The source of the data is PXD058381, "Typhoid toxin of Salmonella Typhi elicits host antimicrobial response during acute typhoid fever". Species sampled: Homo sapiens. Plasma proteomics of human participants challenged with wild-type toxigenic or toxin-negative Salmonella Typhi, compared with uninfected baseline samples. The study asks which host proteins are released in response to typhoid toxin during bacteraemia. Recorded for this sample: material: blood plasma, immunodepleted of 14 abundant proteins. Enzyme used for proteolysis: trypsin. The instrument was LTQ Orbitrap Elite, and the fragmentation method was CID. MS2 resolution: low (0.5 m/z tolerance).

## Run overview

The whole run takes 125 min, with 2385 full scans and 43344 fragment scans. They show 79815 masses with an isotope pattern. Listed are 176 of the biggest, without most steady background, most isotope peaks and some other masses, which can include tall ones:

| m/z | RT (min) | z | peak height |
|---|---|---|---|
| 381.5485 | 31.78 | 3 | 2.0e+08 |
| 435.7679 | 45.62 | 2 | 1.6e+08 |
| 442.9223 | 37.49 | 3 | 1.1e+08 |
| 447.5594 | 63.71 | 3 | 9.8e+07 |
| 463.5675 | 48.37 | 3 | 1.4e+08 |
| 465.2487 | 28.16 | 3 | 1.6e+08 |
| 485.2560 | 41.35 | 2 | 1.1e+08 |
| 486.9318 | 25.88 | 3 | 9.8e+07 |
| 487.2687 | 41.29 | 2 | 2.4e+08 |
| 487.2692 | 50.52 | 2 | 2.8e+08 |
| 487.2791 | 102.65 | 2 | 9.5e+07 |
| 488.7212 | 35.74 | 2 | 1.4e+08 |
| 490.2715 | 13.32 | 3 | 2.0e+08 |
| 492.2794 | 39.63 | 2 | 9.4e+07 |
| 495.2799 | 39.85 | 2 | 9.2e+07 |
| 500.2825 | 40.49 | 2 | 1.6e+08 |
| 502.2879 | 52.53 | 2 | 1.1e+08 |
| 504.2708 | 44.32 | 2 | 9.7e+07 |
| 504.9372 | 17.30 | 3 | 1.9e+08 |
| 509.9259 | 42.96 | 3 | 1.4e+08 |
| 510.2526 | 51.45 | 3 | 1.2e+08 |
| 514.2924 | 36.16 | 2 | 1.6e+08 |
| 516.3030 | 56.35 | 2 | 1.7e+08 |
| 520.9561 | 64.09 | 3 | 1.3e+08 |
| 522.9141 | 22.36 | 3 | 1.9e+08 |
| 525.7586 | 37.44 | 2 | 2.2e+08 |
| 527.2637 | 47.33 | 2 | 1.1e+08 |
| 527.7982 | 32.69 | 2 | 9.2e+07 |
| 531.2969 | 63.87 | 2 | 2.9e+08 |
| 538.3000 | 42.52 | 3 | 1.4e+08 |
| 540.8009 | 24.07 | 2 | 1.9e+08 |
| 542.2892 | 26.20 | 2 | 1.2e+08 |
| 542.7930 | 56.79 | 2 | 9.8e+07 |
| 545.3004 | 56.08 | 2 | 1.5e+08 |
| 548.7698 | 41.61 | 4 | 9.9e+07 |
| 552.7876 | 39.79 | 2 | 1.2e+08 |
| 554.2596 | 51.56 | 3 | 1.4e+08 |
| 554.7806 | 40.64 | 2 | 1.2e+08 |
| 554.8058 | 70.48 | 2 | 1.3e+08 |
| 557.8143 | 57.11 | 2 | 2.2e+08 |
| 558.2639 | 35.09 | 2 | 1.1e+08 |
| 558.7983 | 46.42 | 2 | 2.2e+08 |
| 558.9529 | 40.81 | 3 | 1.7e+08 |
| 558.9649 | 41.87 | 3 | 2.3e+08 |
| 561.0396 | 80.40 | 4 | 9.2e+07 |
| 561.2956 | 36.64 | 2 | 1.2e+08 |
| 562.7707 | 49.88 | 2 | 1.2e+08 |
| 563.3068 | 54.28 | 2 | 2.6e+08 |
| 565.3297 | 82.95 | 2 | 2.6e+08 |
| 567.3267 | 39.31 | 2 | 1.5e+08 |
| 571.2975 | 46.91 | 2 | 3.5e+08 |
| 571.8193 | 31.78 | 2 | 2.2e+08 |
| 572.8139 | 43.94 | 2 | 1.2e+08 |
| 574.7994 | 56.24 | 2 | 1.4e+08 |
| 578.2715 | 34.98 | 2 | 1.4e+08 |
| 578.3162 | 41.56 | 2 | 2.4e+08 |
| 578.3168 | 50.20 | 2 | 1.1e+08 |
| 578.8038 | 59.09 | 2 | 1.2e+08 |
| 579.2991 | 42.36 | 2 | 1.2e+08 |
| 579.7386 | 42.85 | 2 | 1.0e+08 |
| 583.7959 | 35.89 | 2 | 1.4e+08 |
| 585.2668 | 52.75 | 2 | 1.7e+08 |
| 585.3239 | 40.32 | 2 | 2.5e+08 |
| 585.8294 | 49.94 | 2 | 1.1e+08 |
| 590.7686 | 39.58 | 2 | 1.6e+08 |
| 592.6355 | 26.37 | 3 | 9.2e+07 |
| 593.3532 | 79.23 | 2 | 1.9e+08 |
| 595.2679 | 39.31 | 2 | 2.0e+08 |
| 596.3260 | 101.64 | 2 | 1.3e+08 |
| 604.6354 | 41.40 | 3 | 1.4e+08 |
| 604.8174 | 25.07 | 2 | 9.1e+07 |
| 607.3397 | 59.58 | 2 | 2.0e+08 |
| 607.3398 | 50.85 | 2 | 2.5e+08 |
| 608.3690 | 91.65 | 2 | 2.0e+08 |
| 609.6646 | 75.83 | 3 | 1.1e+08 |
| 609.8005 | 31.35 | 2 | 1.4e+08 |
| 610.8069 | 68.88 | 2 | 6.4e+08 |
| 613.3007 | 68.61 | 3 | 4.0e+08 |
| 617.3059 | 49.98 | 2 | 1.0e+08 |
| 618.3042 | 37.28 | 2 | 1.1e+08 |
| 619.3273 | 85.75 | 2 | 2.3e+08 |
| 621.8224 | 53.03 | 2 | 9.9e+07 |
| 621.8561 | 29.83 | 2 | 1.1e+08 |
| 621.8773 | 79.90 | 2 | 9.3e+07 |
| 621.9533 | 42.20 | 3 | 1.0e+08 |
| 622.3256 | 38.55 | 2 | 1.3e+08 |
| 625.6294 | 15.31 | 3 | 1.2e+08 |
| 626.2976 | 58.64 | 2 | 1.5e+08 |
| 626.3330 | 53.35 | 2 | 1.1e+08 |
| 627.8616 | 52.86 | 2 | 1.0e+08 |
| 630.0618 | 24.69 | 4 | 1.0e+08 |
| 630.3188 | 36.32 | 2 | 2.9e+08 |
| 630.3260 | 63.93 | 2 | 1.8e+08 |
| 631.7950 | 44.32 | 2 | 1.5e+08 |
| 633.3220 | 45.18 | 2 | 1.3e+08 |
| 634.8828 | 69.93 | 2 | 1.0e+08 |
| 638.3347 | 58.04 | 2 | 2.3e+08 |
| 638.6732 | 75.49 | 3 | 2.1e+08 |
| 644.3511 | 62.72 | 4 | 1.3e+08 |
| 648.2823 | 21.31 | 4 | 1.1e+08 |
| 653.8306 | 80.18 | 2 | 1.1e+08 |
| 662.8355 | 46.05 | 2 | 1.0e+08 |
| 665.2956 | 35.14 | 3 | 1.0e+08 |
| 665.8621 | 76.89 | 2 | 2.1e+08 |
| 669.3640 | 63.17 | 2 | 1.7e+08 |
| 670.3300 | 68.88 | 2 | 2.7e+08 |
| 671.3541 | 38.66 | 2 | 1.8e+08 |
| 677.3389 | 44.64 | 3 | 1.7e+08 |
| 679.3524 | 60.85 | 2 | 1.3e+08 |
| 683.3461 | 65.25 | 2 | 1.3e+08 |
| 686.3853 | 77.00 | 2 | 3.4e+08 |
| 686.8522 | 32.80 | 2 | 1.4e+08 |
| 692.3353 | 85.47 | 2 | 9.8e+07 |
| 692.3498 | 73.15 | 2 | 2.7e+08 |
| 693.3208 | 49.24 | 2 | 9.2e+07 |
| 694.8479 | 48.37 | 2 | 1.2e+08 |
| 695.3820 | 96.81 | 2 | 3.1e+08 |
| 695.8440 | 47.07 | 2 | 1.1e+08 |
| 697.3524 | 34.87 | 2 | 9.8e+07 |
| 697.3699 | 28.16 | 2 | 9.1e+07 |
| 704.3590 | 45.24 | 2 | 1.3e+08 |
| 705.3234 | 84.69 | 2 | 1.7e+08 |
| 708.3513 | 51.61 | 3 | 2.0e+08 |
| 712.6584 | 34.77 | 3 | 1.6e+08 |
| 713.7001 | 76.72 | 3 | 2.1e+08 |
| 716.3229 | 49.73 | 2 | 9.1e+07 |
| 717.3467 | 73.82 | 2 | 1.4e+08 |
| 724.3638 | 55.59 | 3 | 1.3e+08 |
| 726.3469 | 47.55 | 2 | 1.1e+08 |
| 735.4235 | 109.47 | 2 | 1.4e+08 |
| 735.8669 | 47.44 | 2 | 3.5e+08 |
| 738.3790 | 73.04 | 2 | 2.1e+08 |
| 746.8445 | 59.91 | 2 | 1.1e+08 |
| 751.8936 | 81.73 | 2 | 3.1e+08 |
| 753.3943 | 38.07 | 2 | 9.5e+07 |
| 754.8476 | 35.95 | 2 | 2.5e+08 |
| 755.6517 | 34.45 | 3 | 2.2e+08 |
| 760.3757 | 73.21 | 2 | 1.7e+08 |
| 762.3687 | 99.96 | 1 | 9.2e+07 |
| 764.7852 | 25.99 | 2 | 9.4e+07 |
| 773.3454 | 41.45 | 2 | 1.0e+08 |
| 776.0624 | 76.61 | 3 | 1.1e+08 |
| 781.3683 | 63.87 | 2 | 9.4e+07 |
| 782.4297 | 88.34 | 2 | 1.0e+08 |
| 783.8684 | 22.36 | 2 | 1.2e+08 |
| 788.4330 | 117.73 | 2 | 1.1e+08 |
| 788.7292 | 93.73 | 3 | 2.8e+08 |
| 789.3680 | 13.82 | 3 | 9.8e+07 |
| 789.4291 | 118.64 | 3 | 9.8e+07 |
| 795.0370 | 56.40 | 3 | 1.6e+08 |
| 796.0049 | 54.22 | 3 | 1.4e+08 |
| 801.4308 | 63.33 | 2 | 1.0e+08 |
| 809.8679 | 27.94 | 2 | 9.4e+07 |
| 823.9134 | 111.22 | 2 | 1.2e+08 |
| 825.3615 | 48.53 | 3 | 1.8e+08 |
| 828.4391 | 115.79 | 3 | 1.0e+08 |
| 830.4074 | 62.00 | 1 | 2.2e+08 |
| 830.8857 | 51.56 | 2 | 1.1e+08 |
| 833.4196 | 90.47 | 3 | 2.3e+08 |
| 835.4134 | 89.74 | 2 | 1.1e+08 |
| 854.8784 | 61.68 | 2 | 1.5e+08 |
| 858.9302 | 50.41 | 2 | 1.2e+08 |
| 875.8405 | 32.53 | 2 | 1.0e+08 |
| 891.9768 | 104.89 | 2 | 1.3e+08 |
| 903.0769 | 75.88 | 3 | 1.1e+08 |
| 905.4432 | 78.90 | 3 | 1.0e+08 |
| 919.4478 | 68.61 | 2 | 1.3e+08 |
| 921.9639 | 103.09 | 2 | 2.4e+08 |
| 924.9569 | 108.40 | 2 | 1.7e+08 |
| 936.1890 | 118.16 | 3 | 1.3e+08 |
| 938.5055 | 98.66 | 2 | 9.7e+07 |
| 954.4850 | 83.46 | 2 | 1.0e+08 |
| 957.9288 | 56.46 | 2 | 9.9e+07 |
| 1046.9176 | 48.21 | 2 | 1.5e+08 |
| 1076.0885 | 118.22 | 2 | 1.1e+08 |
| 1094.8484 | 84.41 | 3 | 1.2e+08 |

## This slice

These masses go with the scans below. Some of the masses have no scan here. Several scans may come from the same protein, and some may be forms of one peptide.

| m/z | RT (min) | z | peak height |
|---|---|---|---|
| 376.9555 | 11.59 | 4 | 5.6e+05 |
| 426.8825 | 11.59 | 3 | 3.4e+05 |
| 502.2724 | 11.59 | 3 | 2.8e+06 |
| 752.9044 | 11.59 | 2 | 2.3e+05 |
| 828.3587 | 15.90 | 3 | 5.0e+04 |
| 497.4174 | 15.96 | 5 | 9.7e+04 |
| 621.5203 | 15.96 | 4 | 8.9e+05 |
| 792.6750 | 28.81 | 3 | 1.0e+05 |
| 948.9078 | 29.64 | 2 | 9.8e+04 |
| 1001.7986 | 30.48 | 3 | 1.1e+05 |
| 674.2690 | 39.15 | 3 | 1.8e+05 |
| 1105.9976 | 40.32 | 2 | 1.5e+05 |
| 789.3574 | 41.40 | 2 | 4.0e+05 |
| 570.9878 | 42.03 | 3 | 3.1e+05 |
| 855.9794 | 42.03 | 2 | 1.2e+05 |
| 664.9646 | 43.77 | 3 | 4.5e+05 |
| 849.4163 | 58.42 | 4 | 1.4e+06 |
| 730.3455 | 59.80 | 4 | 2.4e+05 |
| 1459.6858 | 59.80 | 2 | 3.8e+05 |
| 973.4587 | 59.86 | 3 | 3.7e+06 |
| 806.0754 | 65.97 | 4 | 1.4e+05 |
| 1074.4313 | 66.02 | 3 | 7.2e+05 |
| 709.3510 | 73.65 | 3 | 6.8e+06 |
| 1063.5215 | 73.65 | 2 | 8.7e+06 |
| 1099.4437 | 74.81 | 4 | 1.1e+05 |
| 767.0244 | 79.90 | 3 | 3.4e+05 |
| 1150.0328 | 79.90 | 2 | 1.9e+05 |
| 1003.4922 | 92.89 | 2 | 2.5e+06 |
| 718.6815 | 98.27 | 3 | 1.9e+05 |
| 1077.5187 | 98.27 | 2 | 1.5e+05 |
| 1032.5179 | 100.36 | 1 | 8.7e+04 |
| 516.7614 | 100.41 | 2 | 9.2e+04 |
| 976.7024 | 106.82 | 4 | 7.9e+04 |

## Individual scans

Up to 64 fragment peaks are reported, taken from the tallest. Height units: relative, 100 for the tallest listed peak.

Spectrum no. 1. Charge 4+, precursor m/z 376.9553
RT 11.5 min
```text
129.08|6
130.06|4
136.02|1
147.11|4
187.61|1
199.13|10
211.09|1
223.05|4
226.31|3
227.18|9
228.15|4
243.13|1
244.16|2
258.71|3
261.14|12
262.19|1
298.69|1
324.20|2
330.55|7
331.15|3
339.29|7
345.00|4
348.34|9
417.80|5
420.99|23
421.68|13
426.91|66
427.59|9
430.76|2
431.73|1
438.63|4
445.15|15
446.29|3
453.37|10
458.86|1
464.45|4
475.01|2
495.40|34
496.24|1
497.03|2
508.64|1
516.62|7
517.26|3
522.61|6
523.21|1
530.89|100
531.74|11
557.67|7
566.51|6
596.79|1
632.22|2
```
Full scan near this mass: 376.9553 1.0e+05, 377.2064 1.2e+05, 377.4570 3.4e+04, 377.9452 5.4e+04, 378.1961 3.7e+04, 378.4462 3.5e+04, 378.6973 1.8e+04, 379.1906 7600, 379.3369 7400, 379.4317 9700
Top candidate: IIPHHNYNAAINK - confident
From: Coagulation factor IX (F9, P00740)
Explained peaks: 147.11 (y1) | 261.14 (y2) | 445.15 (y4) | 258.71 (y5^2) | 426.91 (y11^3) | 227.18 (b2) | 495.40 (b8^2) | 530.89 (b9^2) | 566.51 (b10^2) | 129.08 (y1-18) | 199.13 (a2) | 446.29 (y4 iso1)

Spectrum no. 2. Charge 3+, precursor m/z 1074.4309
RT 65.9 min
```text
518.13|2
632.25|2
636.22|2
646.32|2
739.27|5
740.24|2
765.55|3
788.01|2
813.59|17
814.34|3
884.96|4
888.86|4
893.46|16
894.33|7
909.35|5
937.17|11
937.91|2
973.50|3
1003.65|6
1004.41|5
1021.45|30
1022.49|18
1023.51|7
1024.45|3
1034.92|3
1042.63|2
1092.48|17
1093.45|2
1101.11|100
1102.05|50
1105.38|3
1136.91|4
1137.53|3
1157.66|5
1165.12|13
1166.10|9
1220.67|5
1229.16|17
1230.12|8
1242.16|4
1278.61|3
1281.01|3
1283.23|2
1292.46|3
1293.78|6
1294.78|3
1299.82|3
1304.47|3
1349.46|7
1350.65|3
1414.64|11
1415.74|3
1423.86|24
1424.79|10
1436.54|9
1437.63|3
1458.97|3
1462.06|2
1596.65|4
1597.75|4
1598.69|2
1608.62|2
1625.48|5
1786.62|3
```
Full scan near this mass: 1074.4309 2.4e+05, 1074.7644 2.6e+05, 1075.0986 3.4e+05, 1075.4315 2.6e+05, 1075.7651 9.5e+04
Top candidate: LYVPYEQGAPC(cam)ASC(cam)PDNC(cam)DDGLC(cam)TNGC(cam)K - confident
From: Cysteine-rich secretory protein 3 (CRISP3, P54108)
Explained peaks: 739.27 (y6) | 909.35 (y8) | 1625.48 (y14) | 813.59 (y14^2) | 937.17 (y16^2) | 1101.11 (y19^2) | 1165.12 (y21^2) | 1229.16 (y22^2) | 1423.86 (y25^2) | 636.22 (b5) | 1021.45 (b9) | 1278.61 (b11) | 1349.46 (b12) | 1436.54 (b13) | 1596.65 (b14) | 1242.16 (b22^2) | 1414.64 (y25-18^2) | 893.46 (b7 or y15^2) | 740.24 (y6 iso1) | 1022.49 (b9 iso1) | 1350.65 (b12 iso1) | 1437.63 (b13 iso1) | 1597.75 (b14 iso1)

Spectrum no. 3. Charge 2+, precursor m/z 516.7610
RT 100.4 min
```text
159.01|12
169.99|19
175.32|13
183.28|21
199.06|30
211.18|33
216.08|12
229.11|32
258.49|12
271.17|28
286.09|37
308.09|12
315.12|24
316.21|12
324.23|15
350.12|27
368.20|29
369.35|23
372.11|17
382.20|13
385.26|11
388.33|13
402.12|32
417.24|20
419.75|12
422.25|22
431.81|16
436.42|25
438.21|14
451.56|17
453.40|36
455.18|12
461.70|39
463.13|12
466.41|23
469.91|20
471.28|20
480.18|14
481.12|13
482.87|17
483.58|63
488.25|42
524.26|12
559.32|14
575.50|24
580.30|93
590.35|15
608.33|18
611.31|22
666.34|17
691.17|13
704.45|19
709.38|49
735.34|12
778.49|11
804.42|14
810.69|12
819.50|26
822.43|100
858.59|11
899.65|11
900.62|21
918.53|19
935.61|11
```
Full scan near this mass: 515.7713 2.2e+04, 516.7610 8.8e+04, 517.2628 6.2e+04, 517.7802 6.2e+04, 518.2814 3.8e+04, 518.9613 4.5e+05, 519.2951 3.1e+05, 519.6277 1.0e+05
Top candidate: PILEGTSC(cam)R - confident
From: Complement component C8 alpha chain (C8A, P07357)
Explained peaks: 422.25 (y3) | 580.30 (y5) | 709.38 (y6) | 822.43 (y7) | 935.61 (y8) | 211.18 (b2) | 324.23 (b3) | 453.40 (b4) | 611.31 (b6) | 858.59 (b8) | 804.42 (y7-18) | 918.53 (y8-17) | 183.28 (a2)

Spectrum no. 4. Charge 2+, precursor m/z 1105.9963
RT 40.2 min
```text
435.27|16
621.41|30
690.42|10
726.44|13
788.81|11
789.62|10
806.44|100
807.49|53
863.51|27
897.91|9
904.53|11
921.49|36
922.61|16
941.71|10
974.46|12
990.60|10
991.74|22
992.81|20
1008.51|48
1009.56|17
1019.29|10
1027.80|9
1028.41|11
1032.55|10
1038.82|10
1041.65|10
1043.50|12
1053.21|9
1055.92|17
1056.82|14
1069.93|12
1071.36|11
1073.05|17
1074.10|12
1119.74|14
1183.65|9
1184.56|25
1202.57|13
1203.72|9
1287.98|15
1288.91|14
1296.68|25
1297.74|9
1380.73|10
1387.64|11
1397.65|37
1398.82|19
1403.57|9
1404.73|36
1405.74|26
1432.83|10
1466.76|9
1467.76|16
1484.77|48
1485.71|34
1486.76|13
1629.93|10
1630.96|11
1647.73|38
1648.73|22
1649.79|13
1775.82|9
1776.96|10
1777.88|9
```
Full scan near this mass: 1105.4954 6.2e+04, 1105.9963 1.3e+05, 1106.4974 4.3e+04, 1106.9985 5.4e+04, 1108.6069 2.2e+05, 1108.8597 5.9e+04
Top candidate: VGATSFYSTC(cam)QSN(deam)GKWSNSK isolated at M+1 - likely
From: Complement C1s subcomponent (C1S, P09871), if the peptide is right
Explained peaks: 435.27 (y4) | 621.41 (y5) | 806.44 (y7) | 921.49 (y8) | 1008.51 (y9) | 1296.68 (y11) | 1397.65 (y12) | 1484.77 (y13) | 1647.73 (y14) | 897.91 (y15^2) | 941.71 (y16^2) | 1055.92 (y19^2) | 726.44 (b7) | 1202.57 (b11) | 1404.73 (b13) | 1775.82 (b16) | 1032.55 (b19^2) | 904.53 (y8-17) | 990.60 (y9-18) | 1184.56 (b11-18) | 1387.64 (b13-17) | 807.49 (y7 iso1) | 922.61 (y8 iso1) | 1009.56 (y9 iso1) | 1203.72 (b11 iso1) | 1297.74 (y11 iso1) | 1398.82 (y12 iso1) | 1405.74 (b13 iso1) | 1485.71 (y13 iso1) | 1648.73 (y14 iso1) | 1776.96 (b16 iso1)

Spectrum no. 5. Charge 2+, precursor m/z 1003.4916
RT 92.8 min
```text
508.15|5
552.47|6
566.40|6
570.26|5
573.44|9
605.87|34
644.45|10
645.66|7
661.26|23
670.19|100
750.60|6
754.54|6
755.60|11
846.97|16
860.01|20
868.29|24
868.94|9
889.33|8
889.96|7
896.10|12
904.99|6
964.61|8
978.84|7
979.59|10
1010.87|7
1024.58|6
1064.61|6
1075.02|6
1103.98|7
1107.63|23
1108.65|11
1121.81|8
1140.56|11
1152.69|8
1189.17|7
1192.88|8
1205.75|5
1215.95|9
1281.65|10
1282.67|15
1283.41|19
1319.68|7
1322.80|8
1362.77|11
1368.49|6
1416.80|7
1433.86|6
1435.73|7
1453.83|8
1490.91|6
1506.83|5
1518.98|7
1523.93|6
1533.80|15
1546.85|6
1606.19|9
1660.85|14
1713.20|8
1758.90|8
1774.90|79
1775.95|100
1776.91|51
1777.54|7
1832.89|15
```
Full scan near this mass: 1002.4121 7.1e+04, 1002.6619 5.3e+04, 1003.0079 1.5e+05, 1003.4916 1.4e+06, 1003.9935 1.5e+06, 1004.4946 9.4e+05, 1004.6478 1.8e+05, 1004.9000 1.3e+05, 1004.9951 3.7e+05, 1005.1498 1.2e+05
Top candidate: unassigned

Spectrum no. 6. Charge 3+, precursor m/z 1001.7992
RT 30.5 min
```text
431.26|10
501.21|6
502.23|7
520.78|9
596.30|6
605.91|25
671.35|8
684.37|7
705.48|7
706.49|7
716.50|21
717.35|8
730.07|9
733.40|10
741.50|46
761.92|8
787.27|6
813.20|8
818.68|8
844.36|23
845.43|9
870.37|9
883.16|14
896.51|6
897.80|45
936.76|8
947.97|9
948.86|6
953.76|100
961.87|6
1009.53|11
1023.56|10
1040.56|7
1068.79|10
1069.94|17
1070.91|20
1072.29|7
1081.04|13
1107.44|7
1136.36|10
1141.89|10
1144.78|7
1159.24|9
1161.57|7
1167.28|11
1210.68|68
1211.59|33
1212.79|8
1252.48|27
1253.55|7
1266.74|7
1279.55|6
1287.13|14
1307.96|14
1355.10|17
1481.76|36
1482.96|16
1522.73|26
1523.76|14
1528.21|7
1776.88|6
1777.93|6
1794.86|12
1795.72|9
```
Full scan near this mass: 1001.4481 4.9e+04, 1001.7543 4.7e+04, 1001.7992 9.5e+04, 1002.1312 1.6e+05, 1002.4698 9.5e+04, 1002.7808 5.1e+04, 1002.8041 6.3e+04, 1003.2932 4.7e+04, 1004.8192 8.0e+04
Top candidate: GDRGDP(ox)GPAGLP(ox)GSQGAP(ox)GTP(ox)GPVGAP(ox)GDAGQR - possible
From: Collagen alpha-2(V) chain (COL5A2, P05997), if the peptide is right
Explained peaks: 431.26 (y4) | 716.50 (y7) | 844.36 (y9) | 1040.56 (y11) | 520.78 (y11^2) | 1210.68 (y13) | 605.91 (y13^2) | 1481.76 (y16) | 741.50 (y16^2) | 1167.28 (y26^2) | 1252.48 (y28^2) | 501.21 (b5) | 671.35 (b7) | 896.51 (b10) | 1009.53 (b11) | 1266.74 (b14) | 1522.73 (b17) | 761.92 (b17^2) | 818.68 (b18^2) | 897.80 (b20^2) | 953.76 (b21^2) | 1144.78 (b26^2) | 1287.13 (b29^2) | 1023.56 (y11-17) | 596.30 (b6-18) | 1161.57 (b13-18) | 1776.88 (b20-17) | 717.35 (y7 iso1) | 845.43 (y9 iso1) | 1211.59 (y13 iso1) | 1482.96 (y16 iso1) | 1523.76 (b17 iso1) | 1777.93 (b20-17 iso1)

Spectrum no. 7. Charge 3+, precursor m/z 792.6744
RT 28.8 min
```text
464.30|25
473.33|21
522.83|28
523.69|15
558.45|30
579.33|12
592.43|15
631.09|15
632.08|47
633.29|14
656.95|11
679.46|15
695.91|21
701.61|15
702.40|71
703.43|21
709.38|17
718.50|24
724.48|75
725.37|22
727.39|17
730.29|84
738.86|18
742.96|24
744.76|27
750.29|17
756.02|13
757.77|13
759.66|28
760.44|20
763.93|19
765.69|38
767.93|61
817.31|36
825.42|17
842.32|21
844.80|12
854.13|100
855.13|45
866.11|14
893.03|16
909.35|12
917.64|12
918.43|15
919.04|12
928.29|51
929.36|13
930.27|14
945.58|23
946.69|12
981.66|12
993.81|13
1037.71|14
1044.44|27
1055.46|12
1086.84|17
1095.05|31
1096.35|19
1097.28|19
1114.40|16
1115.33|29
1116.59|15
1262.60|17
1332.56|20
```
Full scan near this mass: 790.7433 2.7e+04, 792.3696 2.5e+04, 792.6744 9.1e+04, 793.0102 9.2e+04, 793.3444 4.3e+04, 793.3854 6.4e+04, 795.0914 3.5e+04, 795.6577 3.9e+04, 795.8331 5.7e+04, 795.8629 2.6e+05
Top candidate: GMDSC(triox)KGDSGGAFAVQDPNDKTK - probable
From: Complement C1s subcomponent (C1S, P09871)
Explained peaks: 702.40 (y6) | 817.31 (y7) | 945.58 (y8) | 1044.44 (y9) | 1262.60 (y11) | 632.08 (y11^2) | 695.91 (y13^2) | 724.48 (y14^2) | 767.93 (y15^2) | 825.42 (y16^2) | 854.13 (y17^2) | 993.81 (y19^2) | 730.29 (y21^3) | 727.39 (b7) | 842.32 (b8) | 1114.40 (b12) | 1332.56 (b14) | 473.33 (y8^2 or y4-18) | 1115.33 (b22^2 or y10) | 703.43 (y6 iso1) | 946.69 (y8 iso1)

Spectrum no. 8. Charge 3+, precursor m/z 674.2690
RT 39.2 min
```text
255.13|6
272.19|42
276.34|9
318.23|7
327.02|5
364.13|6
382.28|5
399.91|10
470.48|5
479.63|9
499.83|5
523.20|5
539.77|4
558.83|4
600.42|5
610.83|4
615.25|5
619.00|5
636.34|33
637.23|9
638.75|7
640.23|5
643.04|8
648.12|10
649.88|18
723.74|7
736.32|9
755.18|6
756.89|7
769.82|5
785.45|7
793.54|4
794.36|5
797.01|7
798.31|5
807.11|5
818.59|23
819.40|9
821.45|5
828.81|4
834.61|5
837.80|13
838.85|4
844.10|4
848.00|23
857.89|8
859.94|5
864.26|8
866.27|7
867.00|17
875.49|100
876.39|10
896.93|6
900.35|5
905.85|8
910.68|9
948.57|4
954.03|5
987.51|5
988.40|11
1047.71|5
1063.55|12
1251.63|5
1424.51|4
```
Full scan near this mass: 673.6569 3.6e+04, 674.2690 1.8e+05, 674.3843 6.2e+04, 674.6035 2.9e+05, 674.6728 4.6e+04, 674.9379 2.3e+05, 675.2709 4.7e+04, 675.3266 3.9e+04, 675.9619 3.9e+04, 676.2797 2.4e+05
Top candidate: NPDGDSHGPWC(cam)YTM(ox)DPR - confident
From: Hepatocyte growth factor-like protein (MST1, P26927)
Explained peaks: 272.19 (y2) | 318.23 (y5^2) | 798.31 (y6) | 399.91 (y6^2) | 649.88 (y10^2) | 848.00 (y14^2) | 905.85 (y15^2) | 954.03 (y16^2) | 636.34 (y16^3) | 327.02 (b3) | 1063.55 (b10) | 875.49 (b15^2) | 255.13 (y2-17) | 479.63 (y7^2 or y11^3)

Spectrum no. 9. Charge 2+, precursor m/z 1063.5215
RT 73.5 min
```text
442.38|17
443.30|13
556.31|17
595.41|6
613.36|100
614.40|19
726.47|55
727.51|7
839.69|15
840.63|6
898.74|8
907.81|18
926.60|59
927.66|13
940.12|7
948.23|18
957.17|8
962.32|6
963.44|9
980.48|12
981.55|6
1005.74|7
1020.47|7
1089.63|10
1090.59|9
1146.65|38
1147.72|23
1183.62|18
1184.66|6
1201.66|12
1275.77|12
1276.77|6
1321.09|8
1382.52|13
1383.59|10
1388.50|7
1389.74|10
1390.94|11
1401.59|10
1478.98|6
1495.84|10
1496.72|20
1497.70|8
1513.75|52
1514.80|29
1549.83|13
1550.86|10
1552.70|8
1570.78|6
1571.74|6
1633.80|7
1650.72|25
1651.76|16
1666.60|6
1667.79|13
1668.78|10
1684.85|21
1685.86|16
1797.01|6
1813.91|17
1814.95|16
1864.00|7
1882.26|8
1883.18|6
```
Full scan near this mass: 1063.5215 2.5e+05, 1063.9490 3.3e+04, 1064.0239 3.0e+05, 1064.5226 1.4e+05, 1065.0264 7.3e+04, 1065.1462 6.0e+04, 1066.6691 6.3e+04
Top candidate: NVVYTC(cam)NEGYSLIGNPVAR - confident
From: Complement component C7 (C7, P10643)
Explained peaks: 442.38 (y4) | 556.31 (y5) | 613.36 (y6) | 726.47 (y7) | 839.69 (y8) | 926.60 (y9) | 1089.63 (y10) | 1146.65 (y11) | 1275.77 (y12) | 1389.74 (y13) | 1549.83 (y14) | 1650.72 (y15) | 1813.91 (y16) | 907.81 (y16^2) | 957.17 (y17^2) | 980.48 (b8) | 1513.75 (b13) | 1570.78 (b14) | 1684.85 (b15) | 595.41 (y6-18) | 1633.80 (y15-17) | 1797.01 (y16-17) | 948.23 (y17-18^2) | 962.32 (b8-18) | 963.44 (b8-17) | 1020.47 (b9-17) | 1183.62 (b10-17) | 1496.72 (b13-17) | 1552.70 (b14-18) | 1667.79 (b15-17) | 1864.00 (b17-17) | 614.40 (y6 iso1) | 727.51 (y7 iso1) | 840.63 (y8 iso1) | 927.66 (y9 iso1) | 981.55 (b8 iso1) | 1147.72 (y11 iso1) | 1184.66 (b10-17 iso1) | 1276.77 (y12 iso1) | 1497.70 (b13-17 iso1) | 1514.80 (b13 iso1) | 1550.86 (y14 iso1) | 1571.74 (b14 iso1) | 1651.76 (y15 iso1) | 1668.78 (b15-17 iso1) | 1685.86 (b15 iso1) | 1814.95 (y16 iso1)

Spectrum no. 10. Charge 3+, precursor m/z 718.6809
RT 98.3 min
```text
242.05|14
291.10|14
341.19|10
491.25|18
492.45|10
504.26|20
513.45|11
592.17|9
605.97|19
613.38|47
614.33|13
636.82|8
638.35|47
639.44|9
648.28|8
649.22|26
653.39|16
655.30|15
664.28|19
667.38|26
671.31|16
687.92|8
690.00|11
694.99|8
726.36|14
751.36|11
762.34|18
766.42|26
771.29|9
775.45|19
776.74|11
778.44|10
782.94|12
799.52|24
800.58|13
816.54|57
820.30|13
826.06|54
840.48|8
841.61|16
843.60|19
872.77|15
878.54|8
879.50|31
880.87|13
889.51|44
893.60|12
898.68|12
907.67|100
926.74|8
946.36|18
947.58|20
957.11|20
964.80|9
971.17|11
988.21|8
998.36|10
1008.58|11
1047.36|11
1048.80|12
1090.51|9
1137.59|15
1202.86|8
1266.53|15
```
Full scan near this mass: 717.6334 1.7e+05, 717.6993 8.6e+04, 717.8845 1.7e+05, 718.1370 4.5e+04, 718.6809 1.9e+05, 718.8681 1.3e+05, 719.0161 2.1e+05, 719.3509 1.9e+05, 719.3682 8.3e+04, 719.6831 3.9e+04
Compared with scan 9, this peptide measures about 27.99 Da heavier. Shared peaks include scan 9's y6, y7, y9, y16^2 and y17^2. Moved by the same mass: that scan's b8 to 1008.58.
Top candidate: (fo)-NVVYTC(cam)NEGYSLIGNPVAR - probable
From: Complement component C7 (C7, P10643)
Explained peaks: 613.38 (y6) | 726.36 (y7) | 926.74 (y9) | 638.35 (y12^2) | 775.45 (y14^2) | 826.06 (y15^2) | 907.67 (y16^2) | 957.11 (y17^2) | 242.05 (b2) | 341.19 (b3) | 504.26 (b4) | 879.50 (b7) | 1008.58 (b8) | 771.29 (b13^2) | 605.97 (b10-18^2) | 614.33 (y6 iso1)

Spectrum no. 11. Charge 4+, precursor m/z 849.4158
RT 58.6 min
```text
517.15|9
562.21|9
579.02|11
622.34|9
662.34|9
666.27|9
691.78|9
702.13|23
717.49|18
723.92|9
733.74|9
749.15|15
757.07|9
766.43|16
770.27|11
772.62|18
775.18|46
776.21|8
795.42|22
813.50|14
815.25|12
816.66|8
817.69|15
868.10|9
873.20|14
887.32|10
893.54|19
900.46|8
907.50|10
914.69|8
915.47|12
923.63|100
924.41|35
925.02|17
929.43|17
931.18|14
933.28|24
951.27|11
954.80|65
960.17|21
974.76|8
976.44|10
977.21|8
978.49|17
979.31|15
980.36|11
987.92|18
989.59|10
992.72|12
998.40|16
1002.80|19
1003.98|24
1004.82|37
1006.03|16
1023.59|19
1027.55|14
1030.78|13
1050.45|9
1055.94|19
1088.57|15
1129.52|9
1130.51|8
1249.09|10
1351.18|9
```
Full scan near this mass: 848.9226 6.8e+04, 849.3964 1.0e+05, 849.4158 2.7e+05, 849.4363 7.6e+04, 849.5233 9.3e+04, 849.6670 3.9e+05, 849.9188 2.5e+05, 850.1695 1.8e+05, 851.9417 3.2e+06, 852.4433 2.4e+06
Top candidate: IAYKNWETEITAQPDGGKTENC(cam)AVLSGAANGK isolated at M+1 - possible; alternatively IAYKNWETEITAQPDGGKTEN(deam)C(cam)AVLSGAANGK - unlikely; alternatively IAYKNWETEITAQ(deam)PDGGKTENC(cam)AVLSGAANGK - unlikely
From: Tetranectin (CLEC3B, P05452)
Explained peaks (best match): 517.15 (y6) | 717.49 (y8) | 816.66 (y9) | 817.69 (y17^2) | 923.63 (y19^2) | 775.18 (b13^2)

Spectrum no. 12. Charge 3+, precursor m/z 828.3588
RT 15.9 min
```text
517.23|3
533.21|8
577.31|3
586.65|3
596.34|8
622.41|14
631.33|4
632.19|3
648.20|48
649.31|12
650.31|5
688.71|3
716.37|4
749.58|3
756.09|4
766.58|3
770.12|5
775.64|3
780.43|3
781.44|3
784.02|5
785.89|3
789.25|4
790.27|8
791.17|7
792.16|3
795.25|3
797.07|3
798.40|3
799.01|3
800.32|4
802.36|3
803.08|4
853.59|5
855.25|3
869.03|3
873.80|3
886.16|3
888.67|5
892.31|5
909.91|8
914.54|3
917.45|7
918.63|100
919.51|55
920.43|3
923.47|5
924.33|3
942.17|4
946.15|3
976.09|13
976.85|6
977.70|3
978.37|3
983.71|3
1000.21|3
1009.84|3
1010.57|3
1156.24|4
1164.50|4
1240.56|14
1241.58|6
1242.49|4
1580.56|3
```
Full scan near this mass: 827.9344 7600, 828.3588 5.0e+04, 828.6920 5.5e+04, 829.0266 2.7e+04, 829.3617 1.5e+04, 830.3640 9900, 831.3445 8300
Top candidate: RC(cam)TDDVRPQDC(cam)YHGAGEQYR - probable
From: Hepatocyte growth factor-like protein (MST1, P26927) (or a close relative)
Explained peaks: 780.43 (y7) | 917.45 (y8) | 1240.56 (y10) | 1580.56 (y13) | 869.03 (y14^2) | 918.63 (y15^2) | 976.09 (y16^2) | 533.21 (b4) | 648.20 (b5) | 622.41 (b10^2) | 784.02 (b12^2) | 577.31 (y4-18) | 649.31 (b5 iso1) | 1241.58 (y10 iso1)

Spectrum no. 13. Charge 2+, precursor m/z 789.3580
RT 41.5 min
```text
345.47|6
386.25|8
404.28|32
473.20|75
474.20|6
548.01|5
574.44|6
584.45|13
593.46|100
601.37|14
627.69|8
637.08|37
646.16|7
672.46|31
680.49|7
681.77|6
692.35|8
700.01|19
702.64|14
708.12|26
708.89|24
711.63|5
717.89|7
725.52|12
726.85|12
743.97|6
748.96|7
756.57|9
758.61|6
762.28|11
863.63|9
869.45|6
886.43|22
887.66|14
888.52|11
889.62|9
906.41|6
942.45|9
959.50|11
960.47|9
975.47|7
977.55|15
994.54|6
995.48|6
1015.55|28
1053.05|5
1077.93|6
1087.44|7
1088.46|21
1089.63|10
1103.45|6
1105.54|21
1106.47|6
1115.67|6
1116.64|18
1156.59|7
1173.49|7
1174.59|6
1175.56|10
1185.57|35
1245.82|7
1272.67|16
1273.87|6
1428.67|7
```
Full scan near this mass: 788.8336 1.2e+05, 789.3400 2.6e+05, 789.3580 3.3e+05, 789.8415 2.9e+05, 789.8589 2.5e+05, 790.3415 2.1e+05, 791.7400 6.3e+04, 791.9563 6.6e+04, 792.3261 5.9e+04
Top candidate: NW(diox)ETEITAQPDGGK - probable
From: Tetranectin (CLEC3B, P05452)
Explained peaks: 473.20 (y5) | 601.37 (y6) | 672.46 (y7) | 886.43 (y9) | 1015.55 (y10) | 1116.64 (y11) | 692.35 (b5) | 906.41 (b7) | 977.55 (b8) | 1105.54 (b9) | 869.45 (y9-17) | 959.50 (b8-18) | 1087.44 (b9-18) | 1088.46 (b9-17) | 1185.57 (b10-17) | 474.20 (y5 iso1) | 1089.63 (b9-17 iso1) | 1106.47 (b9 iso1)

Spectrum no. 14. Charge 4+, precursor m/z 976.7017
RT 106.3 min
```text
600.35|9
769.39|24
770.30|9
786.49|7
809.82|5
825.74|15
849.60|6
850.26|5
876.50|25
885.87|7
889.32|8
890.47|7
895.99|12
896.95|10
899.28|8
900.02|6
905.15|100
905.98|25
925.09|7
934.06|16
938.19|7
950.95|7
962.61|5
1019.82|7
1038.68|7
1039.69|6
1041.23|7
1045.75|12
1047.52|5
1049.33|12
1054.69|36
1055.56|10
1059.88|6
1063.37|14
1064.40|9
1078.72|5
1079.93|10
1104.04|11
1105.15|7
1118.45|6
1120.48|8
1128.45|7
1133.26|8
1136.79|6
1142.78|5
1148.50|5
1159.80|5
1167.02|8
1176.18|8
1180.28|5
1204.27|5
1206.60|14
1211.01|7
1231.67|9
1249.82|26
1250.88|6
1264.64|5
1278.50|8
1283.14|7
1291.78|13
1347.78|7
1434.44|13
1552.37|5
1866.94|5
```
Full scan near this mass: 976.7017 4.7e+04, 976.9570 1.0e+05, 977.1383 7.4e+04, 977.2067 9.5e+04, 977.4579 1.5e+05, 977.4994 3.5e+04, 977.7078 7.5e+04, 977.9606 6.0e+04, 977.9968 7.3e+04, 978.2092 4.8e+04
Top candidate: (pyro)-QC(cam)FSSC(cam)HM(ox)PLTGYEVWLGTLFQNPQHGEPSLQR - probable
From: Hepatocyte growth factor-like protein (MST1, P26927)
Explained peaks: 600.35 (y5) | 786.49 (y7) | 1148.50 (y10) | 876.50 (y15^2) | 905.15 (y16^2) | 1054.69 (y18^2) | 1104.04 (y19^2) | 1278.50 (y22^2) | 1434.44 (y25^2) | 849.60 (b14^2) | 899.28 (b15^2) | 895.99 (y16-18^2) | 1118.45 (b19-18^2) | 769.39 (y7-17 or y13^2) | 1045.75 (y18-18^2 or y27-17^3)

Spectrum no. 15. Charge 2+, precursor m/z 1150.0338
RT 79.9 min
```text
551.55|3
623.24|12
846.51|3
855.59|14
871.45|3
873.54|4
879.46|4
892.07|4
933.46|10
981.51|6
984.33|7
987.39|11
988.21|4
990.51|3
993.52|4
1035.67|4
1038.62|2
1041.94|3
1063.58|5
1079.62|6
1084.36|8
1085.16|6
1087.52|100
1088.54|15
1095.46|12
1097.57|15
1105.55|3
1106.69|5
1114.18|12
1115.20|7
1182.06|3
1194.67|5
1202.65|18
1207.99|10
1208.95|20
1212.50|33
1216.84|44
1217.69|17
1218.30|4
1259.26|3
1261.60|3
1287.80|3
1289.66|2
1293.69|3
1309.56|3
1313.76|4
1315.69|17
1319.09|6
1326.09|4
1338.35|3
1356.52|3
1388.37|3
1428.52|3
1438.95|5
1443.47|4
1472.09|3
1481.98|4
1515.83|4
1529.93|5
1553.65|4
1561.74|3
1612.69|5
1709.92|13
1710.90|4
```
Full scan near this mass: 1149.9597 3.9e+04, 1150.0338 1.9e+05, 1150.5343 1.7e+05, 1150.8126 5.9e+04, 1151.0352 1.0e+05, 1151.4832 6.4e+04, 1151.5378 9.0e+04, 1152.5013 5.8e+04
Top candidate: C(cam)ADDQPPSILDPPDQVQFEK - probable
From: Hepatocyte growth factor-like protein (MST1, P26927)
Explained peaks: 990.51 (y8) | 1087.52 (y9) | 1202.65 (y10) | 1315.69 (y11) | 1515.83 (y13) | 1612.69 (y14) | 1709.92 (y15) | 855.59 (y15^2) | 871.45 (b8) | 984.33 (b9) | 1097.57 (b10) | 1212.50 (b11) | 1309.56 (b12) | 1079.62 (b10-18) | 1088.54 (y9 iso1) | 1710.90 (y15 iso1)

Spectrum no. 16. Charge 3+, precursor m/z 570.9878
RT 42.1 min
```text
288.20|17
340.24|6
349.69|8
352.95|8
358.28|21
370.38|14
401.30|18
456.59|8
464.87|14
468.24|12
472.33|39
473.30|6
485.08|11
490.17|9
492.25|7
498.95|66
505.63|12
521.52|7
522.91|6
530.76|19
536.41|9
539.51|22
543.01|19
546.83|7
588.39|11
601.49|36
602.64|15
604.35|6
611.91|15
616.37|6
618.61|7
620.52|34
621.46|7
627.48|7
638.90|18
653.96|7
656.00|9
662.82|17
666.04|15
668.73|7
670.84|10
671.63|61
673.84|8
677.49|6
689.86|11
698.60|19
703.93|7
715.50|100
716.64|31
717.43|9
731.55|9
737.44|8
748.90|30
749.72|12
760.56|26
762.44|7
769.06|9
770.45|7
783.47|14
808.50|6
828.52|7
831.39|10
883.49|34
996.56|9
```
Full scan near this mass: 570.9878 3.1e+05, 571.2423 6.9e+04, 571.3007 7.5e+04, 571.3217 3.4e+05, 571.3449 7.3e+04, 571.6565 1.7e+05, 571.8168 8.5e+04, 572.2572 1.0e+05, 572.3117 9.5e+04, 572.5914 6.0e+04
Top candidate: KIQPSGGTNINEALLR - confident
From: Inter-alpha-trypsin inhibitor heavy chain H2 (ITIH2, P19823)
Explained peaks: 288.20 (y2) | 401.30 (y3) | 472.33 (y4) | 601.49 (y5) | 715.50 (y6) | 358.28 (y6^2) | 828.52 (y7) | 671.63 (y13^2) | 370.38 (b3) | 883.49 (b9) | 996.56 (b10) | 498.95 (b10^2) | 620.52 (b12^2) | 656.00 (b13^2) | 769.06 (b15^2) | 536.41 (b5-18) | 546.83 (b11-18^2) | 473.30 (y4 iso1) | 602.64 (y5 iso1) | 716.64 (y6 iso1)

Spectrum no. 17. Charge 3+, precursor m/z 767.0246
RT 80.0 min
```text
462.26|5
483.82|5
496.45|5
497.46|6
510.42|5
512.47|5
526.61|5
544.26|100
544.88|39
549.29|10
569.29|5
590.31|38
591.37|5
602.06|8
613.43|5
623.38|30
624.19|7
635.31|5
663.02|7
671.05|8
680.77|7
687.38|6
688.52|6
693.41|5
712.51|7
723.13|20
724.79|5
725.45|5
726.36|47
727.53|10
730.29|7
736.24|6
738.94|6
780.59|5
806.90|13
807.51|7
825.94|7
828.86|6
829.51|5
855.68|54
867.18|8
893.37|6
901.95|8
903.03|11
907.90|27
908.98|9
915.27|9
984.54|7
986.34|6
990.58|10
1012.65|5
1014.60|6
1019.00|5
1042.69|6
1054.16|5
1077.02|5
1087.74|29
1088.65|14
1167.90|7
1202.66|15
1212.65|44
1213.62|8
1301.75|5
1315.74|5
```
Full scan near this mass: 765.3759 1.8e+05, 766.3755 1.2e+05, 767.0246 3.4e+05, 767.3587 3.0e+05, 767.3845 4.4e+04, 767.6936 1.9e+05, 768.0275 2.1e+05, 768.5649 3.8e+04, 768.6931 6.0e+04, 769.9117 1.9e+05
Same neutral mass as scan 15, in a different charge state and at about the same time. The peaks in common include that scan's b9, b11, y8, y9, y10, y11 and y15^2.
Top candidate: C(cam)ADDQPPSILDPPDQVQFEK - probable
From: Hepatocyte growth factor-like protein (MST1, P26927)
Explained peaks: 990.58 (y8) | 1087.74 (y9) | 544.26 (y9^2) | 1202.66 (y10) | 602.06 (y10^2) | 1315.74 (y11) | 806.90 (y14^2) | 855.68 (y15^2) | 462.26 (b4) | 590.31 (b5) | 687.38 (b6) | 984.54 (b9) | 549.29 (b10^2) | 1212.65 (b11) | 1012.65 (b18^2) | 591.37 (b5 iso1) | 1088.65 (y9 iso1) | 1213.62 (b11 iso1)

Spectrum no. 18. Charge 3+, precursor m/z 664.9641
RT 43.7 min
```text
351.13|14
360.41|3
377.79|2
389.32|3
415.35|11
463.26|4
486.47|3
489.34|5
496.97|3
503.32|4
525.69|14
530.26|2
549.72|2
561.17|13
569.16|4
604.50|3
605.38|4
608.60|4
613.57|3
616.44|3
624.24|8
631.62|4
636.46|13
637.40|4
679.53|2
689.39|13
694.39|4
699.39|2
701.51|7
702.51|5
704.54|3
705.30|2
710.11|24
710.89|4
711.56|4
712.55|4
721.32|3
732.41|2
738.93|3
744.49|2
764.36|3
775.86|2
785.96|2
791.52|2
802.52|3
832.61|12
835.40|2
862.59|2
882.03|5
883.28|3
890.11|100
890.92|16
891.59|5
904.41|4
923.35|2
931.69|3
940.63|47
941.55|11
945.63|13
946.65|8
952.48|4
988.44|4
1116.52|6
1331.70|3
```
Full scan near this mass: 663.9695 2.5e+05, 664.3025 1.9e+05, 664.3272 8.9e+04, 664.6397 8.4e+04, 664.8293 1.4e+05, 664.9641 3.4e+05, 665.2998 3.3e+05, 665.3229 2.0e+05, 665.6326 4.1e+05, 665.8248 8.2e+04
Top candidate: ITDNMFC(triox)AGYKPDEGKR - probable
From: Prothrombin (F2, P00734)
Explained peaks: 360.41 (y3) | 489.34 (y4) | 604.50 (y5) | 351.13 (y6^2) | 415.35 (y7^2) | 496.97 (y8^2) | 525.69 (y9^2) | 561.17 (y10^2) | 636.46 (y11^2) | 710.11 (y12^2) | 832.61 (y14^2) | 890.11 (y15^2) | 940.63 (y16^2)

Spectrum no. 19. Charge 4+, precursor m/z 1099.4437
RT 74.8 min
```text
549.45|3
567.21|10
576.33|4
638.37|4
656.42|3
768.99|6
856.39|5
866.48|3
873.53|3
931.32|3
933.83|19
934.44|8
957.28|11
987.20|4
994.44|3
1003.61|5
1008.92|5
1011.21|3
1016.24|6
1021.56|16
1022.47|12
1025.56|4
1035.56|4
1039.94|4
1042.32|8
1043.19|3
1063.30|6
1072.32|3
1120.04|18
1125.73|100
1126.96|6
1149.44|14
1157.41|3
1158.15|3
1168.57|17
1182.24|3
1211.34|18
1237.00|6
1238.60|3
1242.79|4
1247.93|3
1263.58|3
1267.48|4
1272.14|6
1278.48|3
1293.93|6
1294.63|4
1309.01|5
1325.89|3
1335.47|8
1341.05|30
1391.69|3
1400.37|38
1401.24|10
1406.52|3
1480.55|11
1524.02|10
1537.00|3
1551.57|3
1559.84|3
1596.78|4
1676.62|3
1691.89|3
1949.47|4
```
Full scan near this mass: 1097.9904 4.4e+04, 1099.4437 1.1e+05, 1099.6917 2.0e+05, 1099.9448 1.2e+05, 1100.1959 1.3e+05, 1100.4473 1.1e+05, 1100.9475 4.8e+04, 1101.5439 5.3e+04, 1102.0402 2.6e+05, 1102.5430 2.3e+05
Compared with scan 2, this peptide measures about 1173.47 Da heavier. Recurring here: scan 2's b9, b11 and b14. Moved by the same mass, divided by the ion's charge: scan 2's y14^2 to 1400.37 (y23^2 here), y16^2 to 1524.02 (y25^2 here).
Top candidate: LYVPYEQGAPC(cam)ASC(cam)PDNC(cam)DDGLC(cam)TN(deam)GC(cam)KYEDLYSNC(cam)K - likely; alternatively LYVPYEQGAPC(cam)ASC(cam)PDNC(cam)DDGLC(cam)TNGC(cam)KYEDLYSN(deam)C(cam)K - unlikely
From: Cysteine-rich secretory protein 3 (CRISP3, P54108), if the peptide is right
Explained peaks (best match): 768.99 (y12^2) | 957.28 (y15^2) | 1237.00 (y20^2) | 1293.93 (y21^2) | 1400.37 (y23^2) | 933.83 (y23^3) | 1480.55 (y24^2) | 1524.02 (y25^2) | 1125.73 (y28^3) | 1149.44 (y29^3) | 1168.57 (y30^3) | 1021.56 (b9) | 1278.48 (b11) | 1596.78 (b14) | 1676.62 (b15-17) | 1022.47 (b9 iso1)

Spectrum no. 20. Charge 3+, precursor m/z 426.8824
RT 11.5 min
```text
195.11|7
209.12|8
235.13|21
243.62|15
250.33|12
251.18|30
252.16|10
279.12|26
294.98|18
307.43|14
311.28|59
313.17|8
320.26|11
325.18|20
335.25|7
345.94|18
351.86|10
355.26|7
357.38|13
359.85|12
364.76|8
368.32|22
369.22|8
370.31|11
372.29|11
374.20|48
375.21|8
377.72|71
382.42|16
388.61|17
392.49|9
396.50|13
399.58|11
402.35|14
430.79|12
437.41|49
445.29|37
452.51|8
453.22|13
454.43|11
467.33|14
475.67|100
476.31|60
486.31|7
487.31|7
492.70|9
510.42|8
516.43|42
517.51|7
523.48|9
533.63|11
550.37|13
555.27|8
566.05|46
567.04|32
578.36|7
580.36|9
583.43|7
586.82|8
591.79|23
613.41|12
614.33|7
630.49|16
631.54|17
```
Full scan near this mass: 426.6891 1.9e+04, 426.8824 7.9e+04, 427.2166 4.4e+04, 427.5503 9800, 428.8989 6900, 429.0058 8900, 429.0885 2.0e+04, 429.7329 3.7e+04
Against scan 1, the neutral mass is about 226.17 Da lighter. The two peak together, so the shorter may have broken off the longer in the ion source. Shared peaks include scan 1's y4. Moved by the same mass, divided by the ion's charge: scan 1's b8^2 to 382.42 (b6^2 here), b10^2 to 453.22 (b8^2 here).
Top candidate: PHHNYNAAINK - confident
From: Coagulation factor IX (F9, P00740)
Explained peaks: 374.20 (y3) | 445.29 (y4) | 516.43 (y5) | 235.13 (b2) | 372.29 (b3) | 486.31 (b4) | 243.62 (b4^2) | 325.18 (b5^2) | 382.42 (b6^2) | 453.22 (b8^2) | 375.21 (y3 iso1) | 517.51 (y5 iso1)

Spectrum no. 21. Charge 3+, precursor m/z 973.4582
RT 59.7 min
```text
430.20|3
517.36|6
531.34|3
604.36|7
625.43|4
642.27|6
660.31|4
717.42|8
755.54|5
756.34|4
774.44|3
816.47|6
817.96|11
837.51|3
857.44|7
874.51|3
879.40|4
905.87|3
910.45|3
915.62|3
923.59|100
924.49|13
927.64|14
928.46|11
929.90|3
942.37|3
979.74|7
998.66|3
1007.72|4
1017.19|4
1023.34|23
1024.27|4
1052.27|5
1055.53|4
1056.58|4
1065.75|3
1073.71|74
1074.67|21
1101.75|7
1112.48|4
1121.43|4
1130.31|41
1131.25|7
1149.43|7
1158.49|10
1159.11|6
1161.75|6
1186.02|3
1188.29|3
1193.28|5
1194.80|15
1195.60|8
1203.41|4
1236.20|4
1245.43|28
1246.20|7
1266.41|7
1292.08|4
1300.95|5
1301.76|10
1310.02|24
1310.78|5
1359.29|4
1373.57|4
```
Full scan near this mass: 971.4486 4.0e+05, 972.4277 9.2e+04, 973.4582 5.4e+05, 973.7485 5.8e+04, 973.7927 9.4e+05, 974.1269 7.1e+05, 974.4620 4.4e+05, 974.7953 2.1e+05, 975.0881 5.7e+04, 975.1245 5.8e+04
Top candidate: NWETEITAQPDGGKTENC(cam)AVLSGAANGK - probable
From: Tetranectin (CLEC3B, P05452)
Explained peaks: 517.36 (y6) | 604.36 (y7) | 717.42 (y8) | 816.47 (y9) | 1161.75 (y12) | 923.59 (y19^2) | 1023.34 (y21^2) | 1073.71 (y22^2) | 1130.31 (y23^2) | 1194.80 (y24^2) | 1245.43 (y25^2) | 1310.02 (y26^2) | 430.20 (b3) | 531.34 (b4) | 660.31 (b5) | 874.51 (b7) | 879.40 (b16^2) | 1101.75 (b20^2) | 1158.49 (b21^2) | 642.27 (b5-18) | 857.44 (b7-17) | 1055.53 (b9-18) | 927.64 (b17-18^2 or b8-18)

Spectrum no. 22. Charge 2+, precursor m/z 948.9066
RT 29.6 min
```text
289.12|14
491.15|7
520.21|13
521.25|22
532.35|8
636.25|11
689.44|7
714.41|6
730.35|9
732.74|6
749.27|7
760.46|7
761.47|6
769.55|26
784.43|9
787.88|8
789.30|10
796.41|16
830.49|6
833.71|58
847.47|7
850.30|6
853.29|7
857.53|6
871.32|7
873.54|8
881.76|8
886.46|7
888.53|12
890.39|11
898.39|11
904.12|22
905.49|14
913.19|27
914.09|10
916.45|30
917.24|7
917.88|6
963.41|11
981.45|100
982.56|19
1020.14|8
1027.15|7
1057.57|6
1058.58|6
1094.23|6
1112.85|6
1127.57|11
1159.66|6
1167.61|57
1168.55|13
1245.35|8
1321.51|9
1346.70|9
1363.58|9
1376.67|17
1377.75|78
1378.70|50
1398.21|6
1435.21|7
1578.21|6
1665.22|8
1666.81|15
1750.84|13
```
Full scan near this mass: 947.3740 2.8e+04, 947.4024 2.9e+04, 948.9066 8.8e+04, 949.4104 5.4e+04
Top candidate: AC(cam)GAC(cam)PLWGKC(cam)DAESSK - confident
From: Complement component C7 (C7, P10643)
Explained peaks: 521.25 (y5) | 636.25 (y6) | 796.41 (y7) | 981.45 (y9) | 491.15 (y9^2) | 1167.61 (y10) | 1377.75 (y12) | 689.44 (y12^2) | 769.55 (y13^2) | 833.71 (y15^2) | 289.12 (b3) | 520.21 (b5) | 730.35 (b7) | 916.45 (b8) | 1376.67 (b12) | 1750.84 (b16) | 963.41 (y9-18) | 760.46 (y13-18^2) | 898.39 (b8-18) | 982.56 (y9 iso1) | 1168.55 (y10 iso1) | 1378.70 (y12 iso1)

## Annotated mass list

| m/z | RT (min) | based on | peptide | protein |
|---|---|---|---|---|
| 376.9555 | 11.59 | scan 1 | IIPHHNYNAAINK | F9 |
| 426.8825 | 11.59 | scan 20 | PHHNYNAAINK | F9 |
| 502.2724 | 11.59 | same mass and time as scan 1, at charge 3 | IIPHHNYNAAINK | F9 |
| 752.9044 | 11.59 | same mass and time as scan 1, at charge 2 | IIPHHNYNAAINK | F9 |
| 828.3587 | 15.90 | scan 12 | RC(cam)TDDVRPQDC(cam)YHGAGEQYR | MST1 (or a close relative) |
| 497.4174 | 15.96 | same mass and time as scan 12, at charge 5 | RC(cam)TDDVRPQDC(cam)YHGAGEQYR | MST1 (or a close relative) |
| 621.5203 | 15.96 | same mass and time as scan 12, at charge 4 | RC(cam)TDDVRPQDC(cam)YHGAGEQYR | MST1 (or a close relative) |
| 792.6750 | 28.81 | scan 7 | GMDSC(triox)KGDSGGAFAVQDPNDKTK | C1S |
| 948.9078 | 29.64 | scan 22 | AC(cam)GAC(cam)PLWGKC(cam)DAESSK | C7 |
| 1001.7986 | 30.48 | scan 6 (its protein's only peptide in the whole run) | GDRGDP(ox)GPAGLP(ox)GSQGAP(ox)GTP(ox)GPVGAP(ox)GDAGQR (only a guess) | COL5A2, if the peptide is right (rests on one peptide) |
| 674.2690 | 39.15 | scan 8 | NPDGDSHGPWC(cam)YTM(ox)DPR | MST1 |
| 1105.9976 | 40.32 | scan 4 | VGATSFYSTC(cam)QSN(deam)GKWSNSK isolated at M+1 (uncertain) | C1S, if the peptide is right |
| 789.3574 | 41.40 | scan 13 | NW(diox)ETEITAQPDGGK | CLEC3B |
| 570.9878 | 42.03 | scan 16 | KIQPSGGTNINEALLR | ITIH2 |
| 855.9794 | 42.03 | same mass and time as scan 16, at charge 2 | KIQPSGGTNINEALLR | ITIH2 |
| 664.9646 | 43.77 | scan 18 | ITDNMFC(triox)AGYKPDEGKR | F2 |
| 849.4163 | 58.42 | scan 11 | IAYKNWETEITAQPDGGKTENC(cam)AVLSGAANGK isolated at M+1 (modification uncertain) | CLEC3B |
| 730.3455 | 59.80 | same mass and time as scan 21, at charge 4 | NWETEITAQPDGGKTENC(cam)AVLSGAANGK | CLEC3B |
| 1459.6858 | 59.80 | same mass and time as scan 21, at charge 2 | NWETEITAQPDGGKTENC(cam)AVLSGAANGK | CLEC3B |
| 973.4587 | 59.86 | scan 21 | NWETEITAQPDGGKTENC(cam)AVLSGAANGK | CLEC3B |
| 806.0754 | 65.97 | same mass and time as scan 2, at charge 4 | LYVPYEQGAPC(cam)ASC(cam)PDNC(cam)DDGLC(cam)TNGC(cam)K | CRISP3 |
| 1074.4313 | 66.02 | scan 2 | LYVPYEQGAPC(cam)ASC(cam)PDNC(cam)DDGLC(cam)TNGC(cam)K | CRISP3 |
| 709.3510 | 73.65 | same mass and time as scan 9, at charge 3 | NVVYTC(cam)NEGYSLIGNPVAR | C7 |
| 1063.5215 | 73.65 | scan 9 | NVVYTC(cam)NEGYSLIGNPVAR | C7 |
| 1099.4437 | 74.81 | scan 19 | LYVPYEQGAPC(cam)ASC(cam)PDNC(cam)DDGLC(cam)TN(deam)GC(cam)KYEDLYSNC(cam)K (uncertain) | CRISP3, if the peptide is right |
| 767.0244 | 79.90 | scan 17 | C(cam)ADDQPPSILDPPDQVQFEK | MST1 |
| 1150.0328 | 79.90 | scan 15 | C(cam)ADDQPPSILDPPDQVQFEK | MST1 |
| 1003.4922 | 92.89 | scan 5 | unknown | - |
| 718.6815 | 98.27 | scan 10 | (fo)-NVVYTC(cam)NEGYSLIGNPVAR | C7 |
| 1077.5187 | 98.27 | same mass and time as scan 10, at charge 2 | (fo)-NVVYTC(cam)NEGYSLIGNPVAR | C7 |
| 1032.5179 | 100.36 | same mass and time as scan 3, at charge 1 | PILEGTSC(cam)R | C8A |
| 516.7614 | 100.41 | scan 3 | PILEGTSC(cam)R | C8A |
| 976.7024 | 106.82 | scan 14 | (pyro)-QC(cam)FSSC(cam)HM(ox)PLTGYEVWLGTLFQNPQHGEPSLQR | MST1 |

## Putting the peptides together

- Scans 1 and 20: 2 peptides of Coagulation factor IX (F9, P00740). These scans cover residues 299-311 of its 461 residues.
- Scans 8, 12, 14, 15 and 17: 4 peptides of Hepatocyte growth factor-like protein (MST1, P26927). These scans cover residues 360-379, 421-437, 448-467 and 522-554 of its 711 residues. 1 of the peptides could also come from a close relative.
- Scans 9, 10 and 22: 2 peptides of Complement component C7 (C7, P10643). These scans cover residues 594-612 and 772-788 of its 843 residues.
- Scans 11, 13 and 21: 3 peptides of Tetranectin (CLEC3B, P05452). These scans cover residues 152-183 of its 202 residues.